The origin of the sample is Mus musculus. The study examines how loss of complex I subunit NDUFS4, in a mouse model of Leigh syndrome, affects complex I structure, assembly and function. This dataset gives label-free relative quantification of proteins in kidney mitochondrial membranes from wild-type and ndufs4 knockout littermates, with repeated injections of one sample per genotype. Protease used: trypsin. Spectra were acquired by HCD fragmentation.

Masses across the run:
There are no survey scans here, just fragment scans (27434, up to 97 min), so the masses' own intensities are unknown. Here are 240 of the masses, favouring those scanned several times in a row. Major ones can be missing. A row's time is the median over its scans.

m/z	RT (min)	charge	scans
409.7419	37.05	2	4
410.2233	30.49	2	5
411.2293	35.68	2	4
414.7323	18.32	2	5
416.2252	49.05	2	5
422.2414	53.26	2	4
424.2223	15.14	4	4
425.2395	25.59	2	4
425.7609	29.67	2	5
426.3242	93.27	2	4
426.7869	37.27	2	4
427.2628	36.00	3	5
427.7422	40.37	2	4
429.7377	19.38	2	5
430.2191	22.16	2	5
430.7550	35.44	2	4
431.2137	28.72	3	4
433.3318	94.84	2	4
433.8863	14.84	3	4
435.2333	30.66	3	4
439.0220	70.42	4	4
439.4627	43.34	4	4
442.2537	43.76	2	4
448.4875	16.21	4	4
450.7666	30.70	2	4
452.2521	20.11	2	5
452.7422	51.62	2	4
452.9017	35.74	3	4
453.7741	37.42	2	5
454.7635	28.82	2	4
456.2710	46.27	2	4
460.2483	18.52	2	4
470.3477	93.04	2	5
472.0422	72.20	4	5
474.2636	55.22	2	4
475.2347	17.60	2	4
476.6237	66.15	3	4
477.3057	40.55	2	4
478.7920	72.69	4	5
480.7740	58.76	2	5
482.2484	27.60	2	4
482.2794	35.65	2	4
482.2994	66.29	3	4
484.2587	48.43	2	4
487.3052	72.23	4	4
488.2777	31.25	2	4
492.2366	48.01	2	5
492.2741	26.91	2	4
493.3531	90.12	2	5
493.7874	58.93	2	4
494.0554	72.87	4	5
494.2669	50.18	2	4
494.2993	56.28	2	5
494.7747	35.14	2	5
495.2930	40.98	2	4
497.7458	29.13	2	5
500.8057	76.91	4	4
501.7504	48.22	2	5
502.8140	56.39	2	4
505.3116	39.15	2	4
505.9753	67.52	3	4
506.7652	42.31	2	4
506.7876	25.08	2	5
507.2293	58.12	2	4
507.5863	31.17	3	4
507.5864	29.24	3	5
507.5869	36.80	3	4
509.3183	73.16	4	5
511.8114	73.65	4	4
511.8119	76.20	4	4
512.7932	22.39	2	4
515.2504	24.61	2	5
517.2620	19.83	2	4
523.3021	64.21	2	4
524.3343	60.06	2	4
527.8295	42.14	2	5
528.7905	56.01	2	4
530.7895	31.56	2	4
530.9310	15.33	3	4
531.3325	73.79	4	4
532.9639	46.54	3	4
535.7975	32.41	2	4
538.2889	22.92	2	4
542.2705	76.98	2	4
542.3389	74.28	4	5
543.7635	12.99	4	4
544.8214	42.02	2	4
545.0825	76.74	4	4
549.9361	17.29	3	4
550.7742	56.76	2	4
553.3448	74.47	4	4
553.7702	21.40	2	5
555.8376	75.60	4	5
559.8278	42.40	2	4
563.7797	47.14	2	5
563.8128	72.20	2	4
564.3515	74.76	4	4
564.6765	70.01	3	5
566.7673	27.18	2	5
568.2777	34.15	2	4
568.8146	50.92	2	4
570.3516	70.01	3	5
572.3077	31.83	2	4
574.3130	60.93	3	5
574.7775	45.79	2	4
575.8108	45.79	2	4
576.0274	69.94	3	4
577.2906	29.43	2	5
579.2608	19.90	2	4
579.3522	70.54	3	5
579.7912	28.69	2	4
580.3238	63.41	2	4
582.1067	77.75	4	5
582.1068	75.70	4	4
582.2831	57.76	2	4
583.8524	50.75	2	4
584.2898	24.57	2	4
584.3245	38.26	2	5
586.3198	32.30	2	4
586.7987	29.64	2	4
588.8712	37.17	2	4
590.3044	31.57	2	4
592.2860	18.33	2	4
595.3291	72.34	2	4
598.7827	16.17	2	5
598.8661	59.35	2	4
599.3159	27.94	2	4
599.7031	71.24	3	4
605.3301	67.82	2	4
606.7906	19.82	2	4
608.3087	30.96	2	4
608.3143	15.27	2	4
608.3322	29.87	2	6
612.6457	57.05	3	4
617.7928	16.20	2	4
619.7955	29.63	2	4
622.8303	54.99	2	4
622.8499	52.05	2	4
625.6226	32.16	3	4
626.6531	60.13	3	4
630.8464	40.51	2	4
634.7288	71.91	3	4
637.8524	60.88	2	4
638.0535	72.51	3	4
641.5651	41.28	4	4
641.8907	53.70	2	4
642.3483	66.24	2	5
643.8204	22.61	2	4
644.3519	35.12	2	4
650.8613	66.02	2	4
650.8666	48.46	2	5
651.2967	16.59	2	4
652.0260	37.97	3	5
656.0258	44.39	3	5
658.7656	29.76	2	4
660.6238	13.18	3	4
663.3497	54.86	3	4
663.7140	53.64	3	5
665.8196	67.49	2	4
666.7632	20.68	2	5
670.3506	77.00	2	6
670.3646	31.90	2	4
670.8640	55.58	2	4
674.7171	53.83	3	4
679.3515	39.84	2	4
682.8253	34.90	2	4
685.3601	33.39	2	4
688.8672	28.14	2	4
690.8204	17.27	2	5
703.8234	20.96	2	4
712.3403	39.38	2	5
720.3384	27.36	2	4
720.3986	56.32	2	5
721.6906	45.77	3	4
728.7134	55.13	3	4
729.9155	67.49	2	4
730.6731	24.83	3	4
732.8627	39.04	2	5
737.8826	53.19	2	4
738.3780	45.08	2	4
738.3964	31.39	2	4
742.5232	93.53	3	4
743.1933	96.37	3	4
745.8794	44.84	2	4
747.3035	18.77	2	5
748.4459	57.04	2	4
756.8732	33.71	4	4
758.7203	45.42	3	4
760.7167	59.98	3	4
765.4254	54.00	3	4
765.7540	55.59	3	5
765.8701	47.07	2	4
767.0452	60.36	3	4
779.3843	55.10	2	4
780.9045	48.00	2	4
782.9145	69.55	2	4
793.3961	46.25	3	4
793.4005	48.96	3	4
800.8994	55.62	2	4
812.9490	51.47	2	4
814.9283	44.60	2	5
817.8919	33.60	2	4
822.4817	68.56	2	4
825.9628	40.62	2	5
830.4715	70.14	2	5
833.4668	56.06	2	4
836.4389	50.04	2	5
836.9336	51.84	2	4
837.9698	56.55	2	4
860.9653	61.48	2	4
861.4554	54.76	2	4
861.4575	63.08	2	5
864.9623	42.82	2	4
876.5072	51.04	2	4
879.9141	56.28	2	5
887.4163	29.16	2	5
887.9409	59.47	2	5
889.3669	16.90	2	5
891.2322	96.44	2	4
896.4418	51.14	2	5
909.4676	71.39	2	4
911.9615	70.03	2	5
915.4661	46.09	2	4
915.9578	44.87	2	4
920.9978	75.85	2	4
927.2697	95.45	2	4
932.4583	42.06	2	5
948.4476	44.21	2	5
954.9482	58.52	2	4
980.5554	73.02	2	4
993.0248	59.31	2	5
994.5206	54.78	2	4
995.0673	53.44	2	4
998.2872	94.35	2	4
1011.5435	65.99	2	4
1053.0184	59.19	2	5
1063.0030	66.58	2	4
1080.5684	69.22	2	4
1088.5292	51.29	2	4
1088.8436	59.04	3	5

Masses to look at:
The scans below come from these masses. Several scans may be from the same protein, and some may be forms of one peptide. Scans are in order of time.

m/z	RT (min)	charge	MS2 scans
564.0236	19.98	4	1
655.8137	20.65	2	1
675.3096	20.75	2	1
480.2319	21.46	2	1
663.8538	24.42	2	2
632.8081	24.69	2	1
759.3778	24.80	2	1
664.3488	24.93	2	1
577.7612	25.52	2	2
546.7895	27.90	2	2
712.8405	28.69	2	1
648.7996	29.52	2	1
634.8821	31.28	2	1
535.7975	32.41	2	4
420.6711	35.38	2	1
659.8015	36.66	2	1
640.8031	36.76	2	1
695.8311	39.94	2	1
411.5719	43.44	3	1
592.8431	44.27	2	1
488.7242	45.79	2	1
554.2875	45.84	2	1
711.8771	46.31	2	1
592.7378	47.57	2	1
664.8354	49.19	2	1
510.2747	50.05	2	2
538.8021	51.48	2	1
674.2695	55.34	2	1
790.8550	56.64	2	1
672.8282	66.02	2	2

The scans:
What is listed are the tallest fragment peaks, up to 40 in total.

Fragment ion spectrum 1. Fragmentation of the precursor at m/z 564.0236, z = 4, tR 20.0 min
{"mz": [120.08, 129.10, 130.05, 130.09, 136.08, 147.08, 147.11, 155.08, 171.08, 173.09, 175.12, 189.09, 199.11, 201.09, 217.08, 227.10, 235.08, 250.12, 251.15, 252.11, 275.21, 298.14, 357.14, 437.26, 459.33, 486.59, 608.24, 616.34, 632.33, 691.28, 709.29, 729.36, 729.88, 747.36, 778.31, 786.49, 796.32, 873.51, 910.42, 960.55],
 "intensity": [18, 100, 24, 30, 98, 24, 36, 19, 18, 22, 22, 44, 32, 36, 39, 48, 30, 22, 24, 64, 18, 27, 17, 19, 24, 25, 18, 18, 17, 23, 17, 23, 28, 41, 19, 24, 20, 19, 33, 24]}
Top hit: NHPGSDTSPEAEASSGGGGVALKK, fairly confident, 90%
Source protein: Large neutral amino acids transporter small subunit 2 (Slc7a8, Q9QXW9)
Ion assignments:
129.10 → y1-H2O
130.09 → y1-NH3
147.11 → y1
235.08 → b2-NH3
252.11 → b2
275.21 → y2
298.14 → int(PEA)
357.14 → int(PGSD)
437.26 → y10++
459.33 → y4
486.59 → y16+++
608.24 → b6
616.34 → y14++
691.28 → b7-H2O
709.29 → b7
778.31 → b8-H2O
786.49 → y9
796.32 → b8
873.51 → y10
960.55 → y11

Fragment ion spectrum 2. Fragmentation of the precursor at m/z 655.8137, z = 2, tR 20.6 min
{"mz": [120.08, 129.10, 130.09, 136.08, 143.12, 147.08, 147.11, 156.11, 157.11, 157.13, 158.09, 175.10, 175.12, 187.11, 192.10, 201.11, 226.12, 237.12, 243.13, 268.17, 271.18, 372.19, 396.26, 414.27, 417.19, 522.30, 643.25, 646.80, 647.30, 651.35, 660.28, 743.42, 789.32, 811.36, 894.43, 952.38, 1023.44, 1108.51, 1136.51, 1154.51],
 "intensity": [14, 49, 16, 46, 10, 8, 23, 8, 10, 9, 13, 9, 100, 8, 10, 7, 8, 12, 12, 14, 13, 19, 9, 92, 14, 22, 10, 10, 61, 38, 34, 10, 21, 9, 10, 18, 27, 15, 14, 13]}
Top hit: RMEQDEYALR, confident, 99%
Source protein: Trifunctional enzyme subunit beta, mitochondrial (Hadhb, Q99JY0)
Ion assignments:
136.08 → imm. Y
157.11 → y1-H2O
158.09 → y1-NH3
175.12 → y1
271.18 → y2-NH3
417.19 → b3
522.30 → y4
643.25 → b5-NH3
647.30 → p-NH3++
651.35 → y5
660.28 → b5
789.32 → b6
894.43 → y7
952.38 → b7
1108.51 → a9
1136.51 → b9
1154.51 → y9

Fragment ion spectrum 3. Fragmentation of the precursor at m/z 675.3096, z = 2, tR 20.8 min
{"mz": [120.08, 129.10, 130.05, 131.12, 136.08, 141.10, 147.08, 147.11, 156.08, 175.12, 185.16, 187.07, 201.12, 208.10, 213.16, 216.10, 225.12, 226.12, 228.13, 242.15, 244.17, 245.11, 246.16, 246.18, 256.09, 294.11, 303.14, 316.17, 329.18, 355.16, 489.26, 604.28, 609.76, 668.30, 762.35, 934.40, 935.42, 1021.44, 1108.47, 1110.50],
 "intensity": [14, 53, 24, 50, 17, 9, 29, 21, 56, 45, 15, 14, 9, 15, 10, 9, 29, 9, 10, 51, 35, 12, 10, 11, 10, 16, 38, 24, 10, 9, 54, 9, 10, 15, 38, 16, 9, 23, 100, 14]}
Top hit: IQSSGDSADWQR, confident, 99%
Source protein: Meprin A subunit beta (Mep1b, Q61847)
Ion assignments:
175.12 → y1
187.07 → int(AD)
216.10 → int(QS)
225.12 → b2-NH3
242.15 → b2
329.18 → b3
489.26 → y3
604.28 → y4
609.76 → y11-H2O++
762.35 → y6
934.40 → y8
1021.44 → y9
1108.47 → y10

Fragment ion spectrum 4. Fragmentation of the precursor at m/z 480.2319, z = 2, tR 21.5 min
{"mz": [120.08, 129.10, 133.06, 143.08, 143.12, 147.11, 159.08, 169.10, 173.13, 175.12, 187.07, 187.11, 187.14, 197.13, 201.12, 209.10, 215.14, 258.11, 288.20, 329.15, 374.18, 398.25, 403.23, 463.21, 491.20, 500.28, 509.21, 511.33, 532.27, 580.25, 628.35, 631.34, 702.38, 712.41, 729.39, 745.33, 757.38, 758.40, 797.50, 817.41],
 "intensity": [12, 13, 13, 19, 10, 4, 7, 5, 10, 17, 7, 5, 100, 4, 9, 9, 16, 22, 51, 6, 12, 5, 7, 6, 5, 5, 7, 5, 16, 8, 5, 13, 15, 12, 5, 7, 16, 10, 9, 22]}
Top hit: no reliable match

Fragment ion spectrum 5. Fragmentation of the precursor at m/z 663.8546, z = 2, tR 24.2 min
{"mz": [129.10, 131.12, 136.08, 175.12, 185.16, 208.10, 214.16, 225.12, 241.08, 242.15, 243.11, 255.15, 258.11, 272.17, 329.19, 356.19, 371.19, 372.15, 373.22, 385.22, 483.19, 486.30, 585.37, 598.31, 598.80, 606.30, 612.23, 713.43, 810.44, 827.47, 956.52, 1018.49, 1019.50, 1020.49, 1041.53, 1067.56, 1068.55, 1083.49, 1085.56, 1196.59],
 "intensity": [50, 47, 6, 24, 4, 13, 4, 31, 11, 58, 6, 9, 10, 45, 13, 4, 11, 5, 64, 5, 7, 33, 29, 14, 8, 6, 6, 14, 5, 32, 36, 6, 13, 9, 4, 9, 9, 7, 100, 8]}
Top hit: LQEENQVITPR, confident, 99%
Source protein: Villin-1 (Vil1, Q62468)
Ion assignments:
175.12 → y1
214.16 → a2
225.12 → b2-NH3
242.15 → b2
243.11 → int(NQ)
255.15 → y2-NH3
258.11 → int(QE)
272.17 → y2
356.19 → y3-NH3
371.19 → b3
372.15 → int(ENQ)
373.22 → y3
486.30 → y4
585.37 → y5
598.31 → y10-H2O++
598.80 → y10-NH3++
713.43 → y6
810.44 → y7-NH3
827.47 → y7
956.52 → y8
1067.56 → y9-H2O
1085.56 → y9
1196.59 → y10-NH3

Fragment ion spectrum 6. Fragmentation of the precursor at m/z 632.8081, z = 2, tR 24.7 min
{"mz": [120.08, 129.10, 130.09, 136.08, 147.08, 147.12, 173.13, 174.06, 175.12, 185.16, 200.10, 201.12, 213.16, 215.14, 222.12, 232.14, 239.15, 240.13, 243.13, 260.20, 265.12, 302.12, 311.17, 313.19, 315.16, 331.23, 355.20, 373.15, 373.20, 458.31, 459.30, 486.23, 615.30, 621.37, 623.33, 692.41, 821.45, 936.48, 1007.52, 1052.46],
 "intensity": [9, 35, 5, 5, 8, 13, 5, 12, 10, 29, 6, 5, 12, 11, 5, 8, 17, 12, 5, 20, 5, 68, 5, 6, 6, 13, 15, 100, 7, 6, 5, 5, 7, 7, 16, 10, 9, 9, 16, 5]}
Top hit: VLEDSLEM[+15.9949]NAK, doubtful, 35% or something else, leaning, 65%
Source protein: Meprin A subunit beta (Mep1b, Q61847), if the peptide is right
Ion assignments:
130.09 → y1-NH3
147.12 → y1
185.16 → a2
201.12 → y2-NH3
213.16 → b2
315.16 → y3-NH3
1052.46 → y9

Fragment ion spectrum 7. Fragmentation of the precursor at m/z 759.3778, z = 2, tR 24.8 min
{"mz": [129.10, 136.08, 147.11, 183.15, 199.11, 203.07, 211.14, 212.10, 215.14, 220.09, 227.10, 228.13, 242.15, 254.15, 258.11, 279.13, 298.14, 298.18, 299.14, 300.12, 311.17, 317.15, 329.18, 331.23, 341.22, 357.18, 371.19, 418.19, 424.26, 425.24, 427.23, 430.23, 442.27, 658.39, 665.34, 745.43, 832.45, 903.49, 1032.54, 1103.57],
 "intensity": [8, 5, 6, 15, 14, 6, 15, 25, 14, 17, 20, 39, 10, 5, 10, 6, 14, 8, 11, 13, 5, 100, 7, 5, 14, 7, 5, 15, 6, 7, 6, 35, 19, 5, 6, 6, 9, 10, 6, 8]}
Top hit: TSPEAEASSGGGGVALK, fairly confident, 90%
Source protein: Large neutral amino acids transporter small subunit 2 (Slc7a8, Q9QXW9)
Ion assignments:
129.10 → y1-H2O
147.11 → y1
331.23 → y3
658.39 → y8
665.34 → y15++
832.45 → y10
903.49 → y11
1032.54 → y12
1103.57 → y13

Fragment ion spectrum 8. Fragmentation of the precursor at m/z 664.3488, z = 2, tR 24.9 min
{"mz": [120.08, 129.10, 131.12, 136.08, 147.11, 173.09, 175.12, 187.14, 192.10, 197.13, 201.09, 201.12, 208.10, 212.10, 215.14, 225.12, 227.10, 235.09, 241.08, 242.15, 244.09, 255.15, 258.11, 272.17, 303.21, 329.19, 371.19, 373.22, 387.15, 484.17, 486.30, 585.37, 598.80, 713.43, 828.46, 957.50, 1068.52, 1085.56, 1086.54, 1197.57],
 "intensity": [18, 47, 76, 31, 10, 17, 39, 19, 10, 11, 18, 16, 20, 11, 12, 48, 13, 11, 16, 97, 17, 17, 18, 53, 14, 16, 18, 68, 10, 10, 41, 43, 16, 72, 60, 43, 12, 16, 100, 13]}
Relative to scan 5, this peptide measures about 0.99 Da heavier. Recurring here: that scan's b2, b3, y1, y2, y3, y4, y5 and y6. Shifted by that mass: that scan's y7 to 828.46, y8 to 957.50, y9 to 1086.54.
Top hit: LQEEN[+0.9840]QVITPR, confident, 99%
Source protein: Villin-1 (Vil1, Q62468)
Ion assignments:
175.12 → y1
187.14 → int(IT-CO)
197.13 → int(IT-H2O)
215.14 → int(IT)
225.12 → b2-NH3
242.15 → b2
244.09 → int(N[+0.9840]Q)
255.15 → y2-NH3
258.11 → int(QE)
272.17 → y2
371.19 → b3
373.22 → y3
387.15 → int(QEE)
486.30 → y4
585.37 → y5
598.80 → y10-H2O++
713.43 → y6
828.46 → y7
957.50 → y8
1068.52 → y9-H2O
1086.54 → y9
1197.57 → y10-NH3

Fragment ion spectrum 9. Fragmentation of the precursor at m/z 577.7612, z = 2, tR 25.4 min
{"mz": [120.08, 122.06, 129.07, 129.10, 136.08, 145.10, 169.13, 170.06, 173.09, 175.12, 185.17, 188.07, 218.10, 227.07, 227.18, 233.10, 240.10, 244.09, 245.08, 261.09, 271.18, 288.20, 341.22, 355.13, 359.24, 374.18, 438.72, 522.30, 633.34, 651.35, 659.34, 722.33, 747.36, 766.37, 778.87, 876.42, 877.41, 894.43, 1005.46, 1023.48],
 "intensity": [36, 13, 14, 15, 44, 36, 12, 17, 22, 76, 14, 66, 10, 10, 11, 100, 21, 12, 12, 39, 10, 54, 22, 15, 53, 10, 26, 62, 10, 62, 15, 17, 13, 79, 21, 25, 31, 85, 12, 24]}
Relative to scan 2, this peptide measures about 156.11 Da lighter. The peaks in common include that scan's y1, y4, y5 and y7. Moved by the same mass: that scan's b3 to 261.09 (b2 here).
Top hit: MEQDEYALR, confident, 99%
Source protein: Trifunctional enzyme subunit beta, mitochondrial (Hadhb, Q99JY0)
Ion assignments:
136.08 → imm. Y
175.12 → y1
227.07 → int(DE-H2O)
233.10 → a2
244.09 → int(QD)
245.08 → int(DE)
261.09 → b2
271.18 → y2-NH3
288.20 → y2
359.24 → y3
438.72 → y7-H2O++
522.30 → y4
633.34 → y5-H2O
651.35 → y5
766.37 → y6
876.42 → y7-H2O
877.41 → y7-NH3
894.43 → y7
1005.46 → y8-H2O
1023.48 → y8

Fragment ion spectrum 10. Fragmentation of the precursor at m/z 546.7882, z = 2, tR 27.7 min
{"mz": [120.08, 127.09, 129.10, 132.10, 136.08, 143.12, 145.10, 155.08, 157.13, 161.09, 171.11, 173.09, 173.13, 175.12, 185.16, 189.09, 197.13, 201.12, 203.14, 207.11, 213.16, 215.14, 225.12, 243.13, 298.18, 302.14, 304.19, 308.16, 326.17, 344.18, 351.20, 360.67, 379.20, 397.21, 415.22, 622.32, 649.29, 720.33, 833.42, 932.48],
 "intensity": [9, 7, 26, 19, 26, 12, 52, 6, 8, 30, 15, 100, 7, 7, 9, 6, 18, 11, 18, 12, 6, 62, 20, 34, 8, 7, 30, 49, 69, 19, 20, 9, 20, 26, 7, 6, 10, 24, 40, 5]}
Top hit: KDGGQYALVAA, leaning, 80% or something else, doubtful, 20%
Source protein: Trifunctional enzyme subunit beta, mitochondrial (Hadhb, Q99JY0), if the peptide is right
Ion assignments:
136.08 → imm. Y
161.09 → y2
360.67 → b7++
649.29 → b6
720.33 → b7
833.42 → b8
932.48 → b9

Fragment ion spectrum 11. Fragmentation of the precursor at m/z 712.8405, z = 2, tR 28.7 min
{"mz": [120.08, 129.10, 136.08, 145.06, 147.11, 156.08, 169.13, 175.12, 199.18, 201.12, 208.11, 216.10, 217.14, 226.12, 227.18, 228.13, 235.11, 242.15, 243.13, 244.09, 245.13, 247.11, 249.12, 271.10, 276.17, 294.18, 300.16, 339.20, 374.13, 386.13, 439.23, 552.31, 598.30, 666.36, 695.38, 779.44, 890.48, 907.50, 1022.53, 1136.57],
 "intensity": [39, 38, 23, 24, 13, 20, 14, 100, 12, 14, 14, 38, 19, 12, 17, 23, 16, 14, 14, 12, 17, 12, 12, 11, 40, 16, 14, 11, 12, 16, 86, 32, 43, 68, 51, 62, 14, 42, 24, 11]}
Top hit: SGSGNDQLNIYTR, confident, 99%
Source protein: Meprin A subunit beta (Mep1b, Q61847)
Ion assignments:
136.08 → imm. Y
145.06 → b2
175.12 → y1
216.10 → int(DQ-CO)
228.13 → int(LN)
242.15 → int(QL)
244.09 → int(DQ)
271.10 → b4-H2O
276.17 → y2
374.13 → int(SGND)
386.13 → b5-NH3
439.23 → y3
552.31 → y4
666.36 → y5
779.44 → y6
890.48 → y7-NH3
907.50 → y7
1022.53 → y8
1136.57 → y9

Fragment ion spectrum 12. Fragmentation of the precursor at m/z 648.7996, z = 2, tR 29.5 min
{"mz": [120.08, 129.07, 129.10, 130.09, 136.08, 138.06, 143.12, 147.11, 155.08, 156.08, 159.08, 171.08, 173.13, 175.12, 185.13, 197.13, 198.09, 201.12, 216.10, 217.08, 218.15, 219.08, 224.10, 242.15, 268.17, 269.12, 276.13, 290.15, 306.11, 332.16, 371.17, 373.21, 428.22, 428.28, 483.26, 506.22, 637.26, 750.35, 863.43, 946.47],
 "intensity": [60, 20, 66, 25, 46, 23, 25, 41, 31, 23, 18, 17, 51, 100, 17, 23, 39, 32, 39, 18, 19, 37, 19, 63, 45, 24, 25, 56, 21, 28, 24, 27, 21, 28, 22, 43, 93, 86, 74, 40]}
Top hit: GASAM[+15.9949]LIMSEDR, confident, 99%
Source protein: Trifunctional enzyme subunit beta, mitochondrial (Hadhb, Q99JY0)
Ion assignments:
129.07 → b2
175.12 → y1
198.09 → b3-H2O
216.10 → b3
269.12 → b4-H2O
290.15 → y2
306.11 → int(SAM[+15.9949])
332.16 → int(AM[+15.9949]L)
483.26 → b6-CH4SO
506.22 → y4
637.26 → y5
750.35 → y6
863.43 → y7
946.47 → y8-CH4SO

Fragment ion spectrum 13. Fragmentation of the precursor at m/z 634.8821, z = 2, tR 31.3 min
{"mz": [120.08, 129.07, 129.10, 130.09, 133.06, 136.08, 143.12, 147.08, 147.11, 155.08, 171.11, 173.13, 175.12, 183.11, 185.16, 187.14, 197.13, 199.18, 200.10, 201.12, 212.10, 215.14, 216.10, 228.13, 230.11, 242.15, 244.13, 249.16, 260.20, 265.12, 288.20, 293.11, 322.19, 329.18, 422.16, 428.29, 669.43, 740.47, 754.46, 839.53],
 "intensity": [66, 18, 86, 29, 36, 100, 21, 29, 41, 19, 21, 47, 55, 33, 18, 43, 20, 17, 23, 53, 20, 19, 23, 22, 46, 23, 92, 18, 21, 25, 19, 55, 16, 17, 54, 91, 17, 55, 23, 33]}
Top hit: VTTQVALQPALK, confident, 99%
Source protein: Superoxide dismutase [Mn], mitochondrial (Sod2, P09671)
Ion assignments:
129.10 → y1-H2O
130.09 → y1-NH3
147.11 → y1
173.13 → a2
183.11 → b2-H2O
201.12 → b2
260.20 → y2
329.18 → int(TQV)
428.29 → y4
669.43 → y6
740.47 → y7
839.53 → y8

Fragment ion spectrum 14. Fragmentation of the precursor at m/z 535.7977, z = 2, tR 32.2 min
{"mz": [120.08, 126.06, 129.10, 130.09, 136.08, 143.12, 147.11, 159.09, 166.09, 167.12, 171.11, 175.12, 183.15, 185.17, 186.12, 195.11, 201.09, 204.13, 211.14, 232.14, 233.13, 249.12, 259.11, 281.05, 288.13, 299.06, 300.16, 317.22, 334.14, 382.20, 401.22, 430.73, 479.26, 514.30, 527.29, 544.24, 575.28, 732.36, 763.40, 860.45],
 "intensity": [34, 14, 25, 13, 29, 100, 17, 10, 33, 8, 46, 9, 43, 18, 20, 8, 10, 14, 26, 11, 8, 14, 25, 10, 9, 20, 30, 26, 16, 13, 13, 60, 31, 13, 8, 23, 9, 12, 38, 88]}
Top hit: IPPPYADLGK, confident, 99%
Source protein: Non-selective voltage-gated ion channel VDAC2 (Vdac2, Q60930)
Ion assignments:
129.10 → y1-H2O
130.09 → y1-NH3
136.08 → imm. Y
143.12 → int(LG-CO)
147.11 → y1
167.12 → int(PP-CO)
171.11 → int(LG)
183.15 → a2
186.12 → y2-H2O
195.11 → int(PP)
204.13 → y2
211.14 → b2
300.16 → int(ADL)
317.22 → y3
382.20 → y7++
430.73 → y8++
479.26 → y9++
544.24 → int(PPYAD)
763.40 → y7
860.45 → y8

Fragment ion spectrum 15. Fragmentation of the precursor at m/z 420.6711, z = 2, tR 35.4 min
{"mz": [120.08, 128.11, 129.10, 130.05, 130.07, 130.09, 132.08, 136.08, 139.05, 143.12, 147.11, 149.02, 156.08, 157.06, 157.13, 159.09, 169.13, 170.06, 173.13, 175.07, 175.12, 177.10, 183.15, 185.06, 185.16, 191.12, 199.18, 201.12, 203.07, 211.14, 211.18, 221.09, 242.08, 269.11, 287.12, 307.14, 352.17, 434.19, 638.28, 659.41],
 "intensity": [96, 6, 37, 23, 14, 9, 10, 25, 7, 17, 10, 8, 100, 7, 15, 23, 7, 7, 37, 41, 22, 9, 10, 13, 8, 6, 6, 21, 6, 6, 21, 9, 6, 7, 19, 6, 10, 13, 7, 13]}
Top hit: DSGFFMH, fairly confident, 95%
Source protein: Meprin A subunit beta (Mep1b, Q61847)
Ion assignments:
120.08 → imm. F
156.08 → y1
175.07 → a2
185.06 → b2-H2O
203.07 → b2
242.08 → b3-H2O
269.11 → y2-H2O
287.12 → y2
352.17 → int(GFF)
434.19 → y3
638.28 → y5

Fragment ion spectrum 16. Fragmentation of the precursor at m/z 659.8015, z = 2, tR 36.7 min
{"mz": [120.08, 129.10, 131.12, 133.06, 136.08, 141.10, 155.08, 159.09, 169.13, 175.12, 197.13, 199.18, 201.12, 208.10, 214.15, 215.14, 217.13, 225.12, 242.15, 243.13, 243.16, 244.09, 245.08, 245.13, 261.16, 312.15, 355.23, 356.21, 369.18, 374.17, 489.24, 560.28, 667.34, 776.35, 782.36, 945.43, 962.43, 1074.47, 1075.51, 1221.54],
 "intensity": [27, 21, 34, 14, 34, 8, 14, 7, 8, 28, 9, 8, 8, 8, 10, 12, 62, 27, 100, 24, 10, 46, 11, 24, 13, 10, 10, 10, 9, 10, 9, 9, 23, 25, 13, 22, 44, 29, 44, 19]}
Top hit: PFEYDYETVR, confident, 99%
Source protein: Sodium/potassium-transporting ATPase subunit gamma (Fxyd2, Q04646)
Ion assignments:
120.08 → imm. F
136.08 → imm. Y
175.12 → y1
217.13 → a2
245.13 → b2
374.17 → b3
667.34 → y5
782.36 → y6
945.43 → y7
1074.47 → y8
1221.54 → y9

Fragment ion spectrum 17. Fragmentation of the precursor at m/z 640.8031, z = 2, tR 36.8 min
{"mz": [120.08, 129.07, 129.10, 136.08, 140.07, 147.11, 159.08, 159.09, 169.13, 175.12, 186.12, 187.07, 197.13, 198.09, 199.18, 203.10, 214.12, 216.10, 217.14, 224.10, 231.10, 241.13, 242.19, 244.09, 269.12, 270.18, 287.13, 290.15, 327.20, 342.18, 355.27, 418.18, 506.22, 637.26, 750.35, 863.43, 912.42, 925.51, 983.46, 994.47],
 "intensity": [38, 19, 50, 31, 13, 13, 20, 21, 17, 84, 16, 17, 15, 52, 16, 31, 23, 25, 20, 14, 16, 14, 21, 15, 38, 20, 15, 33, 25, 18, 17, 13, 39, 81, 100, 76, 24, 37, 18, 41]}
Relative to scan 12, the neutral mass is about 15.99 Da lighter. The peaks in common include scan 12's b2, b3, y1, y2, y4, y5, y6 and y7.
Top hit: GASAMLIMSEDR, confident, 99%
Source protein: Trifunctional enzyme subunit beta, mitochondrial (Hadhb, Q99JY0)
Ion assignments:
129.07 → b2
159.08 → int(AS)
175.12 → y1
198.09 → b3-H2O
216.10 → b3
269.12 → b4-H2O
287.13 → b4
290.15 → y2
418.18 → b5
506.22 → y4
637.26 → y5
750.35 → y6
863.43 → y7
994.47 → y8

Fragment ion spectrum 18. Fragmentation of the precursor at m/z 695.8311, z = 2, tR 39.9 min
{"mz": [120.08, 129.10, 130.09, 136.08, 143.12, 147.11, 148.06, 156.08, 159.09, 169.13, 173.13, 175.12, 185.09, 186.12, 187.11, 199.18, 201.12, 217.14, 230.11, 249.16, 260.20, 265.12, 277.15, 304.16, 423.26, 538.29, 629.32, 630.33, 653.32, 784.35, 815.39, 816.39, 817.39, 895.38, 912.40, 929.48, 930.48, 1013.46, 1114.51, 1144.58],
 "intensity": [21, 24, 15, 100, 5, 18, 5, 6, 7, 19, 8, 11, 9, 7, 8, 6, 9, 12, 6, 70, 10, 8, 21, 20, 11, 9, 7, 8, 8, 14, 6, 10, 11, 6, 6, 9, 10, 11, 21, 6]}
Top hit: IYTTQMDDYLK, confident, 99%
Source protein: Villin-1 (Vil1, Q62468)
Ion assignments:
129.10 → y1-H2O
130.09 → y1-NH3
136.08 → imm. Y
147.11 → y1
230.11 → int(TQ)
249.16 → a2
260.20 → y2
265.12 → int(YT)
277.15 → b2
423.26 → y3
538.29 → y4
653.32 → y5
784.35 → y6
895.38 → y7-NH3
1013.46 → y8
1114.51 → y9

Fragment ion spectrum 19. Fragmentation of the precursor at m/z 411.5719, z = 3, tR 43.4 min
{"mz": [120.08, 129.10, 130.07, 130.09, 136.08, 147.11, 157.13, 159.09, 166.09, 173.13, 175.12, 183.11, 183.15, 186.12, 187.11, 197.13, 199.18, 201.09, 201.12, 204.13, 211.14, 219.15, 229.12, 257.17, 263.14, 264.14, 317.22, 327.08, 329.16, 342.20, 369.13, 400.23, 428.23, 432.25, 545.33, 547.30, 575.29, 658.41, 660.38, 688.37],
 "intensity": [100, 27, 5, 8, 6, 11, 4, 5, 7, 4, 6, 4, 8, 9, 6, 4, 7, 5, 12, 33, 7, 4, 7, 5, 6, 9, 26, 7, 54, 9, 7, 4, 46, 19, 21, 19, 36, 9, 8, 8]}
Top hit: RGDVFLLDLGK, confident, 99%
Source protein: Villin-1 (Vil1, Q62468)
Ion assignments:
120.08 → imm. F
129.10 → y1-H2O
130.09 → y1-NH3
147.11 → y1
186.12 → y2-H2O
187.11 → y2-NH3
201.12 → int(LD-CO)
204.13 → y2
229.12 → int(LD)
317.22 → y3
329.16 → b3
342.20 → int(LLD)
400.23 → a4
428.23 → b4
432.25 → y4
545.33 → y5
547.30 → a5
575.29 → b5
658.41 → y6
660.38 → a6
688.37 → b6

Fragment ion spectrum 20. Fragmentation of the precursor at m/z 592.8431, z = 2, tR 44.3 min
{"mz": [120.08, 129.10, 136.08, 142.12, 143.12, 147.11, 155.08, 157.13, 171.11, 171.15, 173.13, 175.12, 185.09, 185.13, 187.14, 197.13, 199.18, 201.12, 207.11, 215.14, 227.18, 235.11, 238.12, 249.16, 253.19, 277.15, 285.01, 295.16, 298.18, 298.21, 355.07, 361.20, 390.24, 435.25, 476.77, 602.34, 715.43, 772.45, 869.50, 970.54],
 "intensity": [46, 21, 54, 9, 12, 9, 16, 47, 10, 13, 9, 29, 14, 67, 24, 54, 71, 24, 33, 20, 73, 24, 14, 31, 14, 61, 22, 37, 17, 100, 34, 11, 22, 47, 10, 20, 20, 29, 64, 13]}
Top hit: ITTPGIQIWR, confident, 99%
Source protein: Villin-1 (Vil1, Q62468)
Ion assignments:
175.12 → y1
187.14 → a2
197.13 → b2-H2O
215.14 → b2
298.18 → b3-H2O
361.20 → y2
435.25 → y7++
476.77 → y8-H2O++
602.34 → y4
715.43 → y5
772.45 → y6
869.50 → y7
970.54 → y8

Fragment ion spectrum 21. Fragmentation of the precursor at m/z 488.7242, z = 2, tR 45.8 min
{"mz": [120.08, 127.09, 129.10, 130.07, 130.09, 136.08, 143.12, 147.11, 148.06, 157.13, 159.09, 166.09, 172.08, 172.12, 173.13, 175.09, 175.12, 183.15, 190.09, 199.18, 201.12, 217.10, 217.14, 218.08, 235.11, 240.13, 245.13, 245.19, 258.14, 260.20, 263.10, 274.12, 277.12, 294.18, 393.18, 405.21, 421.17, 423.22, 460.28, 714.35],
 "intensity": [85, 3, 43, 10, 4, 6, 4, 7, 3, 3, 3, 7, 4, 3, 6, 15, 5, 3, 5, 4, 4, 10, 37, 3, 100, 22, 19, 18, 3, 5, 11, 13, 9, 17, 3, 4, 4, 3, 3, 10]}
Top hit: DFGSFEKF, tentative, 45% or something else, tentative, 55%
Source protein: Superoxide dismutase [Mn], mitochondrial (Sod2, P09671), if the peptide is right
Ion assignments:
120.08 → imm. F
166.09 → y1
235.11 → a2
240.13 → int(EK-H2O)
258.14 → int(EK)
263.10 → b2
277.12 → int(FE)
294.18 → y2
405.21 → y3-H2O
421.17 → int(GSFE)
423.22 → y3
714.35 → y6

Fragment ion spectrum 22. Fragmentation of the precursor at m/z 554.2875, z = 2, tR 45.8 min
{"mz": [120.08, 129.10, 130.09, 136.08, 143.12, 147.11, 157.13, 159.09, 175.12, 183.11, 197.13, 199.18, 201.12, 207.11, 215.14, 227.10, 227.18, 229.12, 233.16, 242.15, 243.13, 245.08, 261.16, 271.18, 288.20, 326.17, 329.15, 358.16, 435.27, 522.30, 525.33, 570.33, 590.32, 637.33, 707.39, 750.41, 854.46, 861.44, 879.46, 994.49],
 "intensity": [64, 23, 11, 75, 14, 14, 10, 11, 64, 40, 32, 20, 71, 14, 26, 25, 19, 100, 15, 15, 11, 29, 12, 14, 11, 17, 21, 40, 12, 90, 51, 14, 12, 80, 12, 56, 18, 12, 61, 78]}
Top hit: IDEIDSFLR, confident, 99%
Source protein: Outer mitochondrial transmembrane helix translocase (Atad1, Q9D5T0)
Ion assignments:
120.08 → imm. F
175.12 → y1
201.12 → a2
215.14 → int(EI-CO)
229.12 → b2
233.16 → int(FL-CO)
243.13 → int(EI)
245.08 → int(DE)
261.16 → int(FL)
271.18 → y2-NH3
288.20 → y2
358.16 → b3
435.27 → y3
522.30 → y4
637.33 → y5
750.41 → y6
861.44 → y7-H2O
879.46 → y7
994.49 → y8

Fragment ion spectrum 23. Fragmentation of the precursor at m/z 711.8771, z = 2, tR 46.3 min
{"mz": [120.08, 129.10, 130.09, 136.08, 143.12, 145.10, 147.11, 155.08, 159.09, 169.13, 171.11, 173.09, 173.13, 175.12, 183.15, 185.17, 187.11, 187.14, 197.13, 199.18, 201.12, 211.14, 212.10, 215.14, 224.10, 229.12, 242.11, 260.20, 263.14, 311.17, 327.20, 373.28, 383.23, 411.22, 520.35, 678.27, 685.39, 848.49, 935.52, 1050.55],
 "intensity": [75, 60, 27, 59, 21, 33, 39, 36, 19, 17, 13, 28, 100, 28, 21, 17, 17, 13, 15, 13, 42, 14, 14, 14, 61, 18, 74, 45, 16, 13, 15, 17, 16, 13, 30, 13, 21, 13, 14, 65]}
Top hit: ATSLN[+0.9840]SNDVFILK, confident, 99%
Source protein: Villin-1 (Vil1, Q62468)
Ion assignments:
120.08 → imm. F
129.10 → y1-H2O
130.09 → y1-NH3
145.10 → a2
147.11 → y1
155.08 → b2-H2O
173.09 → b2
173.13 → int(SL-CO)
201.12 → int(SL)
229.12 → int(LN[+0.9840])
242.11 → b3-H2O
260.20 → y2
373.28 → y3
520.35 → y4
848.49 → y7
935.52 → y8
1050.55 → y9

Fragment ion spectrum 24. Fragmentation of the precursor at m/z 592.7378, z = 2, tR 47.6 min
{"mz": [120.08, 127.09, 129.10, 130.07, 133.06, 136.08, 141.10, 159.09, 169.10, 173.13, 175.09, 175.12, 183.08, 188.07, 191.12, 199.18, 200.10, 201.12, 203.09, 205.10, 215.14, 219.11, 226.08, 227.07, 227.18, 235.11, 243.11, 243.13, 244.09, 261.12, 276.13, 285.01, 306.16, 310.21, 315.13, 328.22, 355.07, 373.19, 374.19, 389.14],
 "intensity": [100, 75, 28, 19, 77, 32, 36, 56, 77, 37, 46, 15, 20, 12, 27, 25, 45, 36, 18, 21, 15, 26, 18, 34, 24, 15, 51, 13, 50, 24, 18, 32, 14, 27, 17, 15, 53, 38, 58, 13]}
Top hit: AMDSDWFAQN, tentative, 55% or something else, tentative, 45%
Source protein: Trifunctional enzyme subunit beta, mitochondrial (Hadhb, Q99JY0), if the peptide is right
Ion assignments:
120.08 → imm. F
133.06 → y1
159.09 → imm. W
175.09 → a2
203.09 → b2
243.11 → y2-H2O
244.09 → y2-NH3
261.12 → y2
315.13 → y3-NH3
389.14 → int(SDW)

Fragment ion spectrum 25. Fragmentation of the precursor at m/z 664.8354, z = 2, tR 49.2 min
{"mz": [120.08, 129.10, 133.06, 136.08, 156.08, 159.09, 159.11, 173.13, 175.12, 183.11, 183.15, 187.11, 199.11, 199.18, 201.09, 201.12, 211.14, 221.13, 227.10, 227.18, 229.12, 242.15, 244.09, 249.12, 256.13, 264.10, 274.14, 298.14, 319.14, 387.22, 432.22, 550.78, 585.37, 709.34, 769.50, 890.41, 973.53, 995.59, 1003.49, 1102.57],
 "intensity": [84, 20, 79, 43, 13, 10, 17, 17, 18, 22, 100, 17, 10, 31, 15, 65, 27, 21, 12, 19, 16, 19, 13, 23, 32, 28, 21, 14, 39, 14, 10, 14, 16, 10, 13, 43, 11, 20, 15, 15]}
Top hit: EVPIGSWQLHY, confident, 99%
Source protein: Meprin A subunit beta (Mep1b, Q61847)
Ion assignments:
136.08 → imm. Y
159.09 → imm. W
201.12 → a2
229.12 → b2
319.14 → y2
432.22 → y3
550.78 → y9++
890.41 → y7
1003.49 → y8

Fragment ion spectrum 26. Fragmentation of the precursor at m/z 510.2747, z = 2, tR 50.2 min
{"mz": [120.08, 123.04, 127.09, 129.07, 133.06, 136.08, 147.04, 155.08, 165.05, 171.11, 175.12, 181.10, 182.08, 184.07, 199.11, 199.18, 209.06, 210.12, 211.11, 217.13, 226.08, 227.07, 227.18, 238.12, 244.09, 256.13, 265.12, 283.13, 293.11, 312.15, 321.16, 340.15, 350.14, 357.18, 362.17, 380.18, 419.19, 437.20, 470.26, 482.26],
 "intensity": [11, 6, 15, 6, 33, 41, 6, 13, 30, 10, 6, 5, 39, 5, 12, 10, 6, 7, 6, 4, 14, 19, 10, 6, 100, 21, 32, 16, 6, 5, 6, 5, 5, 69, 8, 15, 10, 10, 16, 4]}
Top hit: DQLLLGPTY, confident, 99%
Source protein: Trifunctional enzyme subunit beta, mitochondrial (Hadhb, Q99JY0)
Ion assignments:
127.09 → int(GP-CO)
136.08 → imm. Y
155.08 → int(GP)
171.11 → int(LG)
181.10 → int(PT-H2O)
182.08 → y1
199.11 → int(PT)
199.18 → int(LL-CO)
226.08 → b2-H2O
227.07 → b2-NH3
227.18 → int(LL)
238.12 → int(GPT-H2O)
244.09 → b2
256.13 → int(GPT)
265.12 → y2-H2O
283.13 → y2
340.15 → b3-NH3
357.18 → b3
362.17 → y3-H2O
380.18 → y3
419.19 → y4-H2O
437.20 → y4
470.26 → b4

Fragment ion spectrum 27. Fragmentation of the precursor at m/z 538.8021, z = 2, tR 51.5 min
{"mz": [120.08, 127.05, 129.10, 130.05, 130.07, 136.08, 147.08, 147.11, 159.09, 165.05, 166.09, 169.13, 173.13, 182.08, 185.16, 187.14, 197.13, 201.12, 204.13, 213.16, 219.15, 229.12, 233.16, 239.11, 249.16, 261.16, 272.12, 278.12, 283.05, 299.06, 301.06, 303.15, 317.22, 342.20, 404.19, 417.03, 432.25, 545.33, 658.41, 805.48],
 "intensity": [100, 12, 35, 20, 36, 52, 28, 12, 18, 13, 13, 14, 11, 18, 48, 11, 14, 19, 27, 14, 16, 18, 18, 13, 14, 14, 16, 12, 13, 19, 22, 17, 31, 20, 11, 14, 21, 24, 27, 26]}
Relative to scan 19, the neutral mass is about 156.10 Da lighter. The peaks in common include scan 19's y1, y2, y3, y4, y5 and y6. Shifted by that mass: scan 19's b4 to 272.12 (b3 here).
Top hit: GDVFLLDLGK, confident, 99%
Source protein: Villin-1 (Vil1, Q62468)
Ion assignments:
120.08 → imm. F
129.10 → y1-H2O
147.11 → y1
204.13 → y2
272.12 → b3
317.22 → y3
342.20 → int(LLD)
432.25 → y4
545.33 → y5
658.41 → y6
805.48 → y7

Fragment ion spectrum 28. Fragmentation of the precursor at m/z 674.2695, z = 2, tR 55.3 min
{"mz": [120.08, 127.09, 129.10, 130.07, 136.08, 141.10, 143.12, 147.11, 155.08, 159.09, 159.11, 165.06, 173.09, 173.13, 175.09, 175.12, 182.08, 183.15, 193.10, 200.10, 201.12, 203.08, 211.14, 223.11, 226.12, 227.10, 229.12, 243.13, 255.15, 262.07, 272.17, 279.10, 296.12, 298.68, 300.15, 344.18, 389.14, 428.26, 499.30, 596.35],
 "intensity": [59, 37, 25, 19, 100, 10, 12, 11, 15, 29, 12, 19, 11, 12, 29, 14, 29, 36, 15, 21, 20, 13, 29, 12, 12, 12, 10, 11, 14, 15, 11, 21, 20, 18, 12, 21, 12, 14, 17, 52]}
Top hit: AMDSDWFAQNY, tentative, 50% or something else, tentative, 50%
Source protein: Trifunctional enzyme subunit beta, mitochondrial (Hadhb, Q99JY0), if the peptide is right
Ion assignments:
120.08 → imm. F
136.08 → imm. Y
159.09 → imm. W
175.09 → a2
182.08 → y1
203.08 → b2
279.10 → y2-NH3
296.12 → y2
389.14 → int(SDW)

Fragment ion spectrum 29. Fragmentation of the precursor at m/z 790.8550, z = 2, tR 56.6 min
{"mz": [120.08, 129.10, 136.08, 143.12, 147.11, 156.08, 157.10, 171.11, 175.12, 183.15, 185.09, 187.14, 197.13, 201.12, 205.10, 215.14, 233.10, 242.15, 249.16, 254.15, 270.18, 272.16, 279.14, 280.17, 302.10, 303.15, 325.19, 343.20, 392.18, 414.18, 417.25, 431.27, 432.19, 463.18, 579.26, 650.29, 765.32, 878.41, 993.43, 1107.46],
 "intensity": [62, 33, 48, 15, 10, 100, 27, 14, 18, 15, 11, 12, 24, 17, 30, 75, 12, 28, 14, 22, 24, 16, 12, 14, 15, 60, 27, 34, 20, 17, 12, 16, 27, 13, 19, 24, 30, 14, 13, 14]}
Top hit: AGLTMNDIDAFEFH, confident, 99%
Source protein: Trifunctional enzyme subunit beta, mitochondrial (Hadhb, Q99JY0)
Ion assignments:
120.08 → imm. F
143.12 → int(GL-CO)
156.08 → y1
171.11 → int(GL)
187.14 → int(LT-CO)
197.13 → int(LT-H2O)
205.10 → int(TM-CO)
215.14 → int(LT)
233.10 → int(TM)
242.15 → b3
254.15 → int(GLT-H2O)
272.16 → int(GLT)
303.15 → y2
325.19 → b4-H2O
343.20 → b4
414.18 → y3-H2O
432.19 → y3
463.18 → int(DAFE)
579.26 → y4
650.29 → y5
765.32 → y6
878.41 → y7
993.43 → y8

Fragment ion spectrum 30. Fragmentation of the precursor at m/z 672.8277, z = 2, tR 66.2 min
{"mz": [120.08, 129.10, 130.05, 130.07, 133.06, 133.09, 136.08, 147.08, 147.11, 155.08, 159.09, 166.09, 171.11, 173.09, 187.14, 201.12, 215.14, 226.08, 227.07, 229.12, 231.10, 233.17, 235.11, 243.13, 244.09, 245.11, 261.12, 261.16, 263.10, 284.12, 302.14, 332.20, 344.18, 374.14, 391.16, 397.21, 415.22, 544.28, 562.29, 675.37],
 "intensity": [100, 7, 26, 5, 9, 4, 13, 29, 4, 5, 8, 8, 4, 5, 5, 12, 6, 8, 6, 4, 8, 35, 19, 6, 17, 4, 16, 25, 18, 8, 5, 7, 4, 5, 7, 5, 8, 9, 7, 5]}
Top hit: FLATEIFDFNQ, confident, 99%
Source protein: Villin-1 (Vil1, Q62468)
Ion assignments:
120.08 → imm. F
130.05 → y1-NH3
147.08 → y1
155.08 → int(AT-H2O)
173.09 → int(AT)
215.14 → int(EI-CO)
231.10 → int(TE)
233.17 → a2
235.11 → int(FD-CO)
243.13 → int(EI)
244.09 → y2-NH3
261.12 → y2
261.16 → b2
263.10 → int(FD)
284.12 → int(ATE-H2O)
302.14 → int(ATE)
332.20 → b3
344.18 → int(TEI)
391.16 → y3-NH3
415.22 → int(LATE)
544.28 → b5-H2O
562.29 → b5
675.37 → b6

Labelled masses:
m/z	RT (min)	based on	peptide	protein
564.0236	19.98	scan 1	NHPGSDTSPEAEASSGGGGVALKK	Slc7a8
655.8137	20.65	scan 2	RMEQDEYALR	Hadhb
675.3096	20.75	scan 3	IQSSGDSADWQR	Mep1b
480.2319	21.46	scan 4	unassigned	-
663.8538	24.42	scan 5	LQEENQVITPR	Vil1
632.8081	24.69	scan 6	VLEDSLEM[+15.9949]NAK (only a guess)	Mep1b, if the peptide is right
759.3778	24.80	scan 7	TSPEAEASSGGGGVALK	Slc7a8
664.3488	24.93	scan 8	LQEEN[+0.9840]QVITPR	Vil1
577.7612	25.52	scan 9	MEQDEYALR	Hadhb
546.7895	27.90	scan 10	KDGGQYALVAA (uncertain)	Hadhb, if the peptide is right
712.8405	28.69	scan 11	SGSGNDQLNIYTR	Mep1b
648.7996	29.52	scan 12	GASAM[+15.9949]LIMSEDR	Hadhb
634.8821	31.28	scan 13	VTTQVALQPALK	Sod2
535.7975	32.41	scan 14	IPPPYADLGK	Vdac2
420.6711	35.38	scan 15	DSGFFMH	Mep1b
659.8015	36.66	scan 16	PFEYDYETVR	Fxyd2
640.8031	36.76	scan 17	GASAMLIMSEDR	Hadhb
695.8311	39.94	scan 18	IYTTQMDDYLK	Vil1
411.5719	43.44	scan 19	RGDVFLLDLGK	Vil1
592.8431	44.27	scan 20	ITTPGIQIWR	Vil1
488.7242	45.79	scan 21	DFGSFEKF (only a guess)	Sod2, if the peptide is right
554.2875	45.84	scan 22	IDEIDSFLR	Atad1
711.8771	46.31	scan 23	ATSLN[+0.9840]SNDVFILK	Vil1
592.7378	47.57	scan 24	AMDSDWFAQN (uncertain)	Hadhb, if the peptide is right
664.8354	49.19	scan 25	EVPIGSWQLHY	Mep1b
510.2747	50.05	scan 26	DQLLLGPTY	Hadhb
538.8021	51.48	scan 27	GDVFLLDLGK	Vil1
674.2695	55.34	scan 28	AMDSDWFAQNY (only a guess)	Hadhb, if the peptide is right
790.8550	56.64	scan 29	AGLTMNDIDAFEFH	Hadhb
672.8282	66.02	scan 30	FLATEIFDFNQ	Vil1

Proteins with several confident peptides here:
- Scans 1 and 7: 2 peptides of Large neutral amino acids transporter small subunit 2 (Slc7a8, Q9QXW9). These scans cover residues 14-37 of its 531 residues.
- Scans 2, 9, 12, 17, 26 and 29: 5 peptides of Trifunctional enzyme subunit beta, mitochondrial (Hadhb, Q99JY0). These scans cover residues 239-248, 315-326, 350-358 and 367-380 of its 475 residues. Scans 10, 24 and 28 may belong here too.
- Scans 3, 11, 15 and 25: 4 peptides of Meprin A subunit beta (Mep1b, Q61847). These scans cover residues 277-288, 308-314, 349-361 and 380-390 of its 704 residues. Scan 6 may belong here too.
- Scans 5, 8, 18, 19, 20, 23, 27 and 30: 7 peptides of Villin-1 (Vil1, Q62468). These scans cover residues 14-23, 80-90, 162-172, 537-549, 610-620 and 631-641 of its 827 residues.